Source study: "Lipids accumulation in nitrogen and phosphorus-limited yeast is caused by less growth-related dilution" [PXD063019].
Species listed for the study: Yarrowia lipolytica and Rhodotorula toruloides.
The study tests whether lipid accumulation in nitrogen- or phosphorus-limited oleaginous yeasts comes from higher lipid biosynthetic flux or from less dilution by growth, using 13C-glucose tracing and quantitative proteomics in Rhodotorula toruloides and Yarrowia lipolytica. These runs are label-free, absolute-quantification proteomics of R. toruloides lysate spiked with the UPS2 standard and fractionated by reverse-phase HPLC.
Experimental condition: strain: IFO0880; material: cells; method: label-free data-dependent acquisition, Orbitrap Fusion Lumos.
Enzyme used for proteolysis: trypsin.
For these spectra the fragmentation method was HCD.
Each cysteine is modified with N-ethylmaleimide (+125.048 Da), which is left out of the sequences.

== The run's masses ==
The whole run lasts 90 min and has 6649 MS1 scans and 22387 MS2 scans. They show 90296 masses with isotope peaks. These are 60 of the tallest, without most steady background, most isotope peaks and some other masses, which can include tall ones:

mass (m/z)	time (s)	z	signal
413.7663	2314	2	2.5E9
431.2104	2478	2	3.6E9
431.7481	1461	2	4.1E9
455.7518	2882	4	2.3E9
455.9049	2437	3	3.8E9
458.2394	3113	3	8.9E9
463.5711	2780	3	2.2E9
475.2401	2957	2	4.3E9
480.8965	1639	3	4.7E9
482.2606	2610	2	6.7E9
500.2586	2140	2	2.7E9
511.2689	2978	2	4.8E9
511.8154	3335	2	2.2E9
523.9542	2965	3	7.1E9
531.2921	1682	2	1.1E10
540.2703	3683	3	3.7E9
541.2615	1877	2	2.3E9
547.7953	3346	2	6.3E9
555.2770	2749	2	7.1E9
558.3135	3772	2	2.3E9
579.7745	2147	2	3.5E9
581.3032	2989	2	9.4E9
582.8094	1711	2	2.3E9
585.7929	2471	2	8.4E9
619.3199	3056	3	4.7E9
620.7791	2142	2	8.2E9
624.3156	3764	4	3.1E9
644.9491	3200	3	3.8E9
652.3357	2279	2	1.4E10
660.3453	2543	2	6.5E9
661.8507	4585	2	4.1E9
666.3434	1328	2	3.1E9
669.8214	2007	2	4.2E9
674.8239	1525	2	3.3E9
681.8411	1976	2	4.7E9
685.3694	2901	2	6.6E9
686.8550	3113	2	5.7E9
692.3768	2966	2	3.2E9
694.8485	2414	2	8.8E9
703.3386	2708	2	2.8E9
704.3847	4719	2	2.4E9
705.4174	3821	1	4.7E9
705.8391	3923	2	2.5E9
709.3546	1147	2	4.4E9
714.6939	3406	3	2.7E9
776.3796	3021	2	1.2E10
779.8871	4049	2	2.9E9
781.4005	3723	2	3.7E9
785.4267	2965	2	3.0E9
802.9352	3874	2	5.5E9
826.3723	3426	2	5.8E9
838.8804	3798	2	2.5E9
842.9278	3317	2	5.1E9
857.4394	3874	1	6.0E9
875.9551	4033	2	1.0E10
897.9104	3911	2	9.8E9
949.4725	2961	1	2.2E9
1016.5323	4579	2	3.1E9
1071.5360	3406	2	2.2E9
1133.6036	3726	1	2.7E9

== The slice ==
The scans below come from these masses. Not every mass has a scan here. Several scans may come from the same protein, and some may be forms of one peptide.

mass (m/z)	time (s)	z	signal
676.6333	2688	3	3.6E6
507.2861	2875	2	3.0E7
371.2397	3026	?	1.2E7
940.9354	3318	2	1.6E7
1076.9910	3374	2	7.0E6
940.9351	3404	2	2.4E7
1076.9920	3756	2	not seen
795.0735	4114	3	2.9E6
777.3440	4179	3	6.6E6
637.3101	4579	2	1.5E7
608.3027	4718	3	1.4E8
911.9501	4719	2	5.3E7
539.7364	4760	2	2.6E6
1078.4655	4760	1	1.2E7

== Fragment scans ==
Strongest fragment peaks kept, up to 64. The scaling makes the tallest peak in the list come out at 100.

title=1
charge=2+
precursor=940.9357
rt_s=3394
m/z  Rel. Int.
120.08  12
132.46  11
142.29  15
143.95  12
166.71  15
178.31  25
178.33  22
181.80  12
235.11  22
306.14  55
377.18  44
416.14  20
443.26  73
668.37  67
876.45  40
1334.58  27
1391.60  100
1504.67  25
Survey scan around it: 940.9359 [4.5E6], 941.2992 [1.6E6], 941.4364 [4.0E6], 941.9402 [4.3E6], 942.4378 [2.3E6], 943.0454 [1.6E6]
Leading candidate: SFAALGDGDDYTPQPAQK - probable, 90%
Peaks accounted for:
120.08 → imm F
235.11 → b(2)
306.14 → b(3)
377.18 → b(4)
443.26 → y(4)
668.37 → y(6)
1334.58 → y(12)
1391.60 → y(13)

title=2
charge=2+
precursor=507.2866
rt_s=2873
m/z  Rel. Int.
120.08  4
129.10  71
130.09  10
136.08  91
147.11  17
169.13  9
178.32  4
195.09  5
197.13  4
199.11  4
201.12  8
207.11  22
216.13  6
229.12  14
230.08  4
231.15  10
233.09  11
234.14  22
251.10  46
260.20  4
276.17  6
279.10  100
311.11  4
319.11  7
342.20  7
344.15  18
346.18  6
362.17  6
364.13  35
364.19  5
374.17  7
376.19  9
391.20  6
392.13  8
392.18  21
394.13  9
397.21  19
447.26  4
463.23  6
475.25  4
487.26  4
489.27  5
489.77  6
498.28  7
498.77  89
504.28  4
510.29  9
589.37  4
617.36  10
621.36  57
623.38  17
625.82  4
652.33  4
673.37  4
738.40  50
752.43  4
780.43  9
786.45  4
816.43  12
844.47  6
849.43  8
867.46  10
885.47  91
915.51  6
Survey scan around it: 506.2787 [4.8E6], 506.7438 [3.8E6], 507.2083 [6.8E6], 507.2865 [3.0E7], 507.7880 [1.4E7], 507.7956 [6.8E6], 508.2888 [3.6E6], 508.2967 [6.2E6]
Leading candidate: KFDLLYSK - secure, 99%
Peaks accounted for:
120.08 → imm F
129.10 → y(1)-H2O
130.09 → y(1)-NH3
136.08 → imm Y
147.11 → y(1)
201.12 → internal DL-CO
216.13 → y(2)-H2O
229.12 → internal DL
233.09 → internal YS-H2O
234.14 → y(2)
251.10 → internal YS
276.17 → b(2)
342.20 → internal DLL
346.18 → internal LYS-H2O
364.19 → internal LYS
374.17 → b(3)-NH3
376.19 → internal FDL
391.20 → b(3)
397.21 → y(3)
487.26 → b(4)-NH3
489.27 → internal FDLL
498.28 → precursor-H2O++
498.77 → precursor-NH3++
504.28 → b(4)
510.29 → y(4)
589.37 → a(5)
617.36 → b(5)
623.38 → y(5)
738.40 → y(6)
752.43 → a(6)
780.43 → b(6)
867.46 → b(7)
885.47 → y(7)

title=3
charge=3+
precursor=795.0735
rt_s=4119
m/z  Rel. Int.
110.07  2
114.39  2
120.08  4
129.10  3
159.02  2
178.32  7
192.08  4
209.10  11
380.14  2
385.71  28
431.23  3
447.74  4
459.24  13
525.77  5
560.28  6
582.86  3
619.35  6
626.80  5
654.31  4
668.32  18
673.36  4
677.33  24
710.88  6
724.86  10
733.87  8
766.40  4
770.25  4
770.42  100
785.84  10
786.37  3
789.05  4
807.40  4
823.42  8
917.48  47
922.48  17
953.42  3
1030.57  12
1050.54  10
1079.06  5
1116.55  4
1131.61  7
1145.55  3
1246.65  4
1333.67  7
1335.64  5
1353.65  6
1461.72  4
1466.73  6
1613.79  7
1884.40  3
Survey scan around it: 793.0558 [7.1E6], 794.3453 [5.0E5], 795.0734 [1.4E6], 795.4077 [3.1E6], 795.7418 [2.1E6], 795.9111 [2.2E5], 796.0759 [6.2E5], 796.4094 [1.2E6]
Leading candidate: AHPTLVM[+15.9949]GVQSDTLFPIEQQR - secure, 99%
Peaks accounted for:
110.07 → imm H
120.08 → imm F
209.10 → b(2)
385.71 → y(6)++
431.23 → y(3)
459.24 → y(7)++
525.77 → b(10)++
560.28 → y(4)
619.35 → b(6)
626.80 → b(12)++
668.32 → b(13)-H2O++
673.36 → y(5)
677.33 → b(13)++
724.86 → b(14)-H2O++
733.87 → b(14)++
766.40 → b(7)
770.42 → y(6)
807.40 → b(15)++
823.42 → b(8)
917.48 → y(7)
922.48 → b(9)
1030.57 → y(8)
1050.54 → b(10)
1079.06 → y(19)-H2O++
1131.61 → y(9)
1246.65 → y(10)
1333.67 → y(11)
1335.64 → b(13)-H2O
1353.65 → b(13)
1461.72 → y(12)
1466.73 → b(14)
1613.79 → b(15)

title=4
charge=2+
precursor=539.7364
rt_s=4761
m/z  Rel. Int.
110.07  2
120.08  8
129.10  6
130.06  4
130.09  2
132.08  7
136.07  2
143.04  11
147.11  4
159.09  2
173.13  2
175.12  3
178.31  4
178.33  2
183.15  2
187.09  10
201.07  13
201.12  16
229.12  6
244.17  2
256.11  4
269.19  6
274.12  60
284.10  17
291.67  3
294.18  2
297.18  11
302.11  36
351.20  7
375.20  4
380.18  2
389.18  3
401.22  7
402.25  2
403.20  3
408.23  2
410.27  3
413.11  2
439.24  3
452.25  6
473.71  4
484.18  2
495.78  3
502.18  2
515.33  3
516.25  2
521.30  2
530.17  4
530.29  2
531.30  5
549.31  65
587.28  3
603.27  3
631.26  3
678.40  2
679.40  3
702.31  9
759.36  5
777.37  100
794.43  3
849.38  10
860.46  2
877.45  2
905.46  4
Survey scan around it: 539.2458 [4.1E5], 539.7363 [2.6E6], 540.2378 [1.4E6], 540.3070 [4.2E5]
Leading candidate: DWCPTGFK - secure, 99%
Peaks accounted for:
120.08 → imm F
129.10 → y(1)-H2O
130.09 → y(1)-NH3
147.11 → y(1)
159.09 → imm W
274.12 → a(2)
284.10 → b(2)-H2O
294.18 → y(2)
302.11 → b(2)
351.20 → y(3)
380.18 → y(6)-H2O++
389.18 → y(6)++
403.20 → internal PTGF
452.25 → y(4)
473.71 → y(7)-NH3++
502.18 → a(3)
530.17 → b(3)
531.30 → y(5)-H2O
549.31 → y(5)
759.36 → y(6)-H2O
777.37 → y(6)

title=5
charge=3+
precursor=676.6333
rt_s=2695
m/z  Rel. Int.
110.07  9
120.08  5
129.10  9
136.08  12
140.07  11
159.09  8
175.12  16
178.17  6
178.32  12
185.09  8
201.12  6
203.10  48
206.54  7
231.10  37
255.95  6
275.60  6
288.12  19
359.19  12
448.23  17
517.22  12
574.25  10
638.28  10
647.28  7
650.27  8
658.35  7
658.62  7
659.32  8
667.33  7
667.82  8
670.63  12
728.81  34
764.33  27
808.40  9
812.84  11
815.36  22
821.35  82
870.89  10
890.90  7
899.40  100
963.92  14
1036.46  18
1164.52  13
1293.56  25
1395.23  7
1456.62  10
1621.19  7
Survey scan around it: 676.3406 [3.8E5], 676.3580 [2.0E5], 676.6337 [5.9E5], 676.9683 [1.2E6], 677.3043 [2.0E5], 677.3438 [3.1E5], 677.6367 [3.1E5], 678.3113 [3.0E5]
Leading candidate: TEGVNAYEQCH[+15.9949]HLTER - outside chance, 35%; alternatively TEGVNAYEQCHH[+15.9949]LTER - outside chance, 35%
Positional isomers that this scan does not fully resolve.
Peaks accounted for (first sequence):
110.07 → imm H
136.08 → imm Y
175.12 → y(1)
203.10 → a(2)
231.10 → b(2)
288.12 → b(3)
574.25 → y(8)-NH3++
638.28 → y(9)-H2O++
647.28 → y(9)++
670.63 → precursor-H2O+++
728.81 → y(10)++
764.33 → y(11)++
808.40 → y(6)
812.84 → y(12)-NH3++
821.35 → y(12)++
870.89 → y(13)++
899.40 → y(14)++
963.92 → y(15)++
1036.46 → y(7)
1164.52 → y(8)
1293.56 → y(9)
1456.62 → y(10)

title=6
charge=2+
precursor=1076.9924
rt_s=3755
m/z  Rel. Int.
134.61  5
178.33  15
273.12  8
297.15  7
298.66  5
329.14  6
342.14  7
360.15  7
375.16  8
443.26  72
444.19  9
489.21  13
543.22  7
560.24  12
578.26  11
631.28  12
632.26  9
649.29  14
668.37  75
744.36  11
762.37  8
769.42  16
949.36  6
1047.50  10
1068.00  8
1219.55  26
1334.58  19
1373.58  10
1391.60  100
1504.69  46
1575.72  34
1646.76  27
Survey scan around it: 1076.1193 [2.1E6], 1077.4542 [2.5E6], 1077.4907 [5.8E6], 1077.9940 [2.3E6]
Relative to scan 1, the neutral mass is about 272.11 Da heavier. The peaks in common include that scan's y(4), y(6), y(12) and y(13). Moved by the same mass: that scan's b(3) to 578.26 (b(6) here), b(4) to 649.29 (b(7) here).
Leading candidate: SANSFAALGDGDDYTPQPAQK - secure, 99%
Peaks accounted for:
273.12 → b(3)
297.15 → internal QPA
342.14 → b(4)-H2O
360.15 → b(4)
443.26 → y(4)
489.21 → b(5)-H2O
560.24 → b(6)-H2O
578.26 → b(6)
631.28 → b(7)-H2O
632.26 → b(7)-NH3
649.29 → b(7)
668.37 → y(6)
744.36 → b(8)-H2O
762.37 → b(8)
769.42 → y(7)
1047.50 → y(9)
1068.00 → precursor-H2O++
1219.55 → y(11)
1334.58 → y(12)
1373.58 → y(13)-H2O
1391.60 → y(13)
1504.69 → y(14)
1575.72 → y(15)
1646.76 → y(16)

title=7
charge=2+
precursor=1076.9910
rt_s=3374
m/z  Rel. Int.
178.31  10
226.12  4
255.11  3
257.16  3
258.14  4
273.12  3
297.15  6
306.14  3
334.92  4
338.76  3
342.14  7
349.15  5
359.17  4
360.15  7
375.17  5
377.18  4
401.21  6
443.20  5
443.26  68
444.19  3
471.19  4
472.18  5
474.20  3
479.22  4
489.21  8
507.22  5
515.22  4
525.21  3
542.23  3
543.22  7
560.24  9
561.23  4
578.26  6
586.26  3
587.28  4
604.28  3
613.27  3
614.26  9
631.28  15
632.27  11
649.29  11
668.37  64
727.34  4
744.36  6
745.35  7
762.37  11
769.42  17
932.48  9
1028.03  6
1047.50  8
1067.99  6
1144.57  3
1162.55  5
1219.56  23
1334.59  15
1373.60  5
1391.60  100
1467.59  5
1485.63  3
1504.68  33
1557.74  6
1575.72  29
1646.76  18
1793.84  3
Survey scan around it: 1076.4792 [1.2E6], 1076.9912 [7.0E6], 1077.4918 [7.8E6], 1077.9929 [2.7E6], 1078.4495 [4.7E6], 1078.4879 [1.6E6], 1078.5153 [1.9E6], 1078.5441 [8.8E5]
The same precursor as scan 6, but 6 min earlier. Recurring here: that scan's y(7), y(9), y(11), y(12), y(13), y(14), y(15) and y(16).
Leading candidate: SANSFAALGDGDDYTPQPAQK - secure, 99%
Peaks accounted for:
226.12 → internal PQ
255.11 → b(3)-H2O
257.16 → y(2)-H2O
258.14 → y(2)-NH3
273.12 → b(3)
297.15 → internal QPA
306.14 → internal SFA
342.14 → b(4)-H2O
349.15 → internal NSF
360.15 → b(4)
377.18 → internal SFAA
443.26 → y(4)
479.22 → a(5)
489.21 → b(5)-H2O
507.22 → b(5)
560.24 → b(6)-H2O
561.23 → b(6)-NH3
578.26 → b(6)
631.28 → b(7)-H2O
632.27 → b(7)-NH3
649.29 → b(7)
668.37 → y(6)
744.36 → b(8)-H2O
745.35 → b(8)-NH3
762.37 → b(8)
769.42 → y(7)
932.48 → y(8)
1047.50 → y(9)
1067.99 → precursor-H2O++
1162.55 → y(10)
1219.56 → y(11)
1334.59 → y(12)
1373.60 → y(13)-H2O
1391.60 → y(13)
1467.59 → b(15)-H2O
1504.68 → y(14)
1575.72 → y(15)
1646.76 → y(16)
1793.84 → y(17)

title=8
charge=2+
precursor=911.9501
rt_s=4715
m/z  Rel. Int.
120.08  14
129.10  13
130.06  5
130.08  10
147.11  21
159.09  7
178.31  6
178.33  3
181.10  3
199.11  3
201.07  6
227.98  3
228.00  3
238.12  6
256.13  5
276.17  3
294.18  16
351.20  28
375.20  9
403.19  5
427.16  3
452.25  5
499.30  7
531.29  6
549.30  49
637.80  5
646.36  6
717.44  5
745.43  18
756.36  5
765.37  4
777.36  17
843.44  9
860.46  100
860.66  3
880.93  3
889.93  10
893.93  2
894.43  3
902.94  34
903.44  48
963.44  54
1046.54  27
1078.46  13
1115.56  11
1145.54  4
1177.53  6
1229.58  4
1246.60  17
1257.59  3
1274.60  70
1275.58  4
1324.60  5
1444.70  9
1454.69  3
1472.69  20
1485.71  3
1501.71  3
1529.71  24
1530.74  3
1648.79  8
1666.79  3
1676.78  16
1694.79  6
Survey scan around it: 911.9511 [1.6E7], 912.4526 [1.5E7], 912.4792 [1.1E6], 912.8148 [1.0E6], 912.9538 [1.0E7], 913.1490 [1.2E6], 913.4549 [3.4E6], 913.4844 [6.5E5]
Relative to scan 4, the neutral mass is about 744.43 Da heavier. The peaks in common include scan 4's y(1), y(2), y(3), y(4), y(5) and y(6). Shifted by that mass: that scan's b(2) to 1046.54 (b(8) here), b(3) to 1274.60 (b(9) here).
Leading candidate: RTIQFVDWCPTGFK - secure, 99%
Peaks accounted for:
120.08 → imm F
129.10 → y(1)-H2O
130.08 → y(1)-NH3
147.11 → y(1)
159.09 → imm W
181.10 → internal PT-H2O
199.11 → internal PT
238.12 → internal PTG-H2O
256.13 → internal PTG
276.17 → y(2)-H2O
294.18 → y(2)
351.20 → y(3)
375.20 → internal QFV
403.19 → internal PTGF
427.16 → internal CPT
452.25 → y(4)
499.30 → b(4)
531.29 → y(5)-H2O
549.30 → y(5)
637.80 → b(9)++
646.36 → b(5)
717.44 → a(6)
745.43 → b(6)
756.36 → b(12)-H2O++
765.37 → b(12)++
777.36 → y(6)
843.44 → b(7)-NH3
860.46 → b(7)
902.94 → precursor-H2O++
903.44 → precursor-NH3++
963.44 → y(7)
1046.54 → b(8)
1078.46 → y(8)
1177.53 → y(9)
1246.60 → a(9)
1274.60 → b(9)
1324.60 → y(10)
1444.70 → a(11)
1454.69 → b(11)-H2O
1472.69 → b(11)
1529.71 → b(12)
1648.79 → y(13)-H2O
1666.79 → y(13)
1676.78 → b(13)

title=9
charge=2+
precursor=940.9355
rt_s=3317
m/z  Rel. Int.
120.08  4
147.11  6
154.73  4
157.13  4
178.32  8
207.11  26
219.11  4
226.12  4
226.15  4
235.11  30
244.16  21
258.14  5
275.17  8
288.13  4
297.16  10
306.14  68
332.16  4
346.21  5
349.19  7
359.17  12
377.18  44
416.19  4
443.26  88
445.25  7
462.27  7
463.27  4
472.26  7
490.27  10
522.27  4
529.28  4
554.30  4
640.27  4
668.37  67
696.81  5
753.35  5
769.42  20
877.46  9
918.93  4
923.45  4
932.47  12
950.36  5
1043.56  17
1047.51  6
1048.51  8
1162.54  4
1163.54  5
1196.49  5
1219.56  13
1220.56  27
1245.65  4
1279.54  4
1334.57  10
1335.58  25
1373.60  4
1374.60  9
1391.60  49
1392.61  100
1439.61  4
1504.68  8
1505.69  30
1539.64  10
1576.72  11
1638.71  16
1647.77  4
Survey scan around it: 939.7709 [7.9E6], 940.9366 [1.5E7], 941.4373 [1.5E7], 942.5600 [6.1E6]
Same precursor as scan 1. Shared peaks include that scan's b(2), b(3), b(4), y(4), y(6), y(12) and y(13).
Leading candidate: SFAALGDGDDYTPQPAQK - secure, 99%
Peaks accounted for:
120.08 → imm F
147.11 → y(1)
207.11 → a(2)
219.11 → internal FA
226.12 → internal PQ
235.11 → b(2)
258.14 → y(2)-NH3
275.17 → y(2)
288.13 → b(3)-H2O
297.16 → internal QPA
306.14 → b(3)
346.21 → y(3)
349.19 → a(4)
359.17 → b(4)-H2O
377.18 → b(4)
443.26 → y(4)
462.27 → a(5)
472.26 → b(5)-H2O
490.27 → b(5)
529.28 → b(6)-H2O
554.30 → y(5)-NH3
668.37 → y(6)
769.42 → y(7)
1047.51 → y(9)
1048.51 → y(9) 13C
1162.54 → y(10)
1219.56 → y(11)
1334.57 → y(12)
1373.60 → y(13)-H2O
1391.60 → y(13)
1504.68 → y(14)

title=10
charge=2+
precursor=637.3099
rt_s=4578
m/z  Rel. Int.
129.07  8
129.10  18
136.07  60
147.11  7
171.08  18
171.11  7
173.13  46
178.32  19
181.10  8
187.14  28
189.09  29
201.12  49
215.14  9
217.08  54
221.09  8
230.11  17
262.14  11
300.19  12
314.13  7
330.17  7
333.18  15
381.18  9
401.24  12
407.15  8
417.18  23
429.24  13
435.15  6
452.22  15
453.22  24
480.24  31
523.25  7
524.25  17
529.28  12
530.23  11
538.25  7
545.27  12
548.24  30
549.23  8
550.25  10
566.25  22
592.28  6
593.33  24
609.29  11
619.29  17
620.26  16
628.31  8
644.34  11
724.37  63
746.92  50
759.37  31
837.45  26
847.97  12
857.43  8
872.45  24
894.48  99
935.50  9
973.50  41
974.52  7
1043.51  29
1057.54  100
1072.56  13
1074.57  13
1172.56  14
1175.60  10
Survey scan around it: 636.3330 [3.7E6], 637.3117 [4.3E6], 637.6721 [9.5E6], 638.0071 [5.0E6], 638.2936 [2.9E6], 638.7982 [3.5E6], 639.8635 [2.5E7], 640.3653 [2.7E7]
Leading candidate: TDYGLMIFADK - secure, 99%
Peaks accounted for:
129.10 → y(1)-H2O
136.07 → imm Y
147.11 → y(1)
171.11 → internal GL
189.09 → a(2)
217.08 → b(2)
221.09 → internal YG
262.14 → y(2)
333.18 → y(3)
480.24 → y(4)
529.28 → y(9)++
550.25 → b(5)
593.33 → y(5)
628.31 → precursor-H2O++
724.37 → y(6)
837.45 → y(7)
894.48 → y(8)
1057.54 → y(9)
1172.56 → y(10)

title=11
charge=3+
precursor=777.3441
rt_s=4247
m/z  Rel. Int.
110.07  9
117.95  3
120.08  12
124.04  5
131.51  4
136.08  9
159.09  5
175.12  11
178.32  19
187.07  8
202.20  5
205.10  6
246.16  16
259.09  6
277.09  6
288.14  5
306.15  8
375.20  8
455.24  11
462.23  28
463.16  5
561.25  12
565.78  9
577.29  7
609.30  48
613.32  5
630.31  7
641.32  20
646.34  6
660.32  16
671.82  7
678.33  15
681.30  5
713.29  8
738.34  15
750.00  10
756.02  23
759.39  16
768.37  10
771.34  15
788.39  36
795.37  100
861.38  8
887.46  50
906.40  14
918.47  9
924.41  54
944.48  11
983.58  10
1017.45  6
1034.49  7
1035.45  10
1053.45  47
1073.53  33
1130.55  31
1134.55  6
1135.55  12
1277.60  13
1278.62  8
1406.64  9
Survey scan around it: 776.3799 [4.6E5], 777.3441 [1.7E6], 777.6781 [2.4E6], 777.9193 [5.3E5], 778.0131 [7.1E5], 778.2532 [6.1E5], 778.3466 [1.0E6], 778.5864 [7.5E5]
Leading candidate: AFVHWFVGEGM[+15.9949]EEGEFSEAR - secure, 99%
Peaks accounted for:
110.07 → imm H
120.08 → imm F
159.09 → imm W
175.12 → y(1)
246.16 → y(2)
259.09 → internal EE
277.09 → internal M[+15.9949]E
375.20 → y(3)
455.24 → b(4)
462.23 → y(4)
463.16 → internal EGM[+15.9949]E
565.78 → b(10)++
609.30 → y(5)
641.32 → b(5)
713.29 → y(13)-H2O++
738.34 → y(6)
756.02 → precursor-CH4SO+++
771.34 → precursor-H2O+++
788.39 → b(6)
795.37 → y(7)
861.38 → b(15)++
887.46 → b(7)
906.40 → y(8)-H2O
924.41 → y(8)
944.48 → b(8)
1035.45 → y(9)-H2O
1053.45 → y(9)
1073.53 → b(9)
1130.55 → b(10)
1277.60 → b(11)
1406.64 → b(12)

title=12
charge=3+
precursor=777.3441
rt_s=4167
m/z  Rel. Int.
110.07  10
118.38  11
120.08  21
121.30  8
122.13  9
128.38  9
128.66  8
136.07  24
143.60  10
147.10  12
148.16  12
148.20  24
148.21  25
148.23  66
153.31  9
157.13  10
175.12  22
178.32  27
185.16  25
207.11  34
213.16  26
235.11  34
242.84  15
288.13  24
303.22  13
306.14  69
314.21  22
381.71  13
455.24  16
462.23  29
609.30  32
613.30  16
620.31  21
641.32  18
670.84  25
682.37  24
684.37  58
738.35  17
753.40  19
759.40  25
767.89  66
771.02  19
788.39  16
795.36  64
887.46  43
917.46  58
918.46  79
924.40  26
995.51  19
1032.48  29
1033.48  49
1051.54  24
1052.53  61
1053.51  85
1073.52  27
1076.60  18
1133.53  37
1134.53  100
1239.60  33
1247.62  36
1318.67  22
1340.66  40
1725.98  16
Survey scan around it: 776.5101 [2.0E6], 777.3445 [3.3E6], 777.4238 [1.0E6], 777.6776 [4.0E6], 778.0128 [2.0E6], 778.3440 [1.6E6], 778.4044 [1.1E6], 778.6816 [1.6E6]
Same precursor as scan 11. Shared peaks include that scan's b(7), b(9), y(1), y(4), y(5), y(6), y(7) and y(8).
Leading candidate: AFVHWFVGEGM[+15.9949]EEGEFSEAR - secure, 99%
Peaks accounted for:
110.07 → imm H
120.08 → imm F
175.12 → y(1)
455.24 → b(4)
462.23 → y(4)
609.30 → y(5)
641.32 → b(5)
738.35 → y(6)
788.39 → b(6)
795.36 → y(7)
887.46 → b(7)
924.40 → y(8)
1073.52 → b(9)

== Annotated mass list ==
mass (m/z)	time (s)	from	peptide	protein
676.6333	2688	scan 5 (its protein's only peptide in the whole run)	TEGVNAYEQCH[+15.9949]HLTER (only a guess)	FGENESH: predicted gene_3.195 protein (A0A0K3CAJ1), if the peptide is right (rests on one peptide)
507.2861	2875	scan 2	KFDLLYSK	Tubulin alpha chain (A0A0K3CRK8)
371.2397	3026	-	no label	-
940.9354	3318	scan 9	SFAALGDGDDYTPQPAQK	BY PROTMAP: gi|472583004|gb|EMS20666.1| Hyaluronan/mRNA-binding protein [Rhodosporidium toruloides NP11] gi|647396661|emb|CDR39100.1| RHTO0S04e01288g1_1 [Rhodosporidium toruloides] (A0A0K3CKW4)
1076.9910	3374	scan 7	SANSFAALGDGDDYTPQPAQK	BY PROTMAP: gi|472583004|gb|EMS20666.1| Hyaluronan/mRNA-binding protein [Rhodosporidium toruloides NP11] gi|647396661|emb|CDR39100.1| RHTO0S04e01288g1_1 [Rhodosporidium toruloides] (A0A0K3CKW4)
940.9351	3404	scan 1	SFAALGDGDDYTPQPAQK	BY PROTMAP: gi|472583004|gb|EMS20666.1| Hyaluronan/mRNA-binding protein [Rhodosporidium toruloides NP11] gi|647396661|emb|CDR39100.1| RHTO0S04e01288g1_1 [Rhodosporidium toruloides] (A0A0K3CKW4)
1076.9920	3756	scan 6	SANSFAALGDGDDYTPQPAQK	BY PROTMAP: gi|472583004|gb|EMS20666.1| Hyaluronan/mRNA-binding protein [Rhodosporidium toruloides NP11] gi|647396661|emb|CDR39100.1| RHTO0S04e01288g1_1 [Rhodosporidium toruloides] (A0A0K3CKW4)
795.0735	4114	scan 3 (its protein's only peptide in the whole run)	AHPTLVM[+15.9949]GVQSDTLFPIEQQR	Homoserine o-acetyltransferase (A0A511KGP5) (rests on one peptide)
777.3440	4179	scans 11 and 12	AFVHWFVGEGM[+15.9949]EEGEFSEAR	Tubulin alpha chain (A0A0K3CRK8)
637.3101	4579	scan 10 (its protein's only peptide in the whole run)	TDYGLMIFADK	DNA 5'-3' helicase (A0A2S9ZYR2) (rests on one peptide)
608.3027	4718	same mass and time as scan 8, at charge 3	RTIQFVDWCPTGFK	Tubulin alpha chain (A0A0K3CRK8)
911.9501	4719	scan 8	RTIQFVDWCPTGFK	Tubulin alpha chain (A0A0K3CRK8)
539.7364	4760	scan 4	DWCPTGFK	Tubulin alpha chain (A0A0K3CRK8)
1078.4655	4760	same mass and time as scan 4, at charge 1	DWCPTGFK	Tubulin alpha chain (A0A0K3CRK8)

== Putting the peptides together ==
- Scans 1, 6, 7 and 9: 2 peptides of BY PROTMAP: gi|472583004|gb|EMS20666.1| Hyaluronan/mRNA-binding protein [Rhodosporidium toruloides NP11] gi|647396661|emb|CDR39100.1| RHTO0S04e01288g1_1 [Rhodosporidium toruloides] (FGENESH: predicted gene_9.307, A0A0K3CKW4). These scans cover residues 5-25 of its 326 residues.
- Scans 2, 4, 8, 11 and 12: 4 peptides of Tubulin alpha chain (FGENESH: predicted gene_11.138, A0A0K3CRK8). These scans cover residues 340-353, 395-402 and 404-423 of its 448 residues.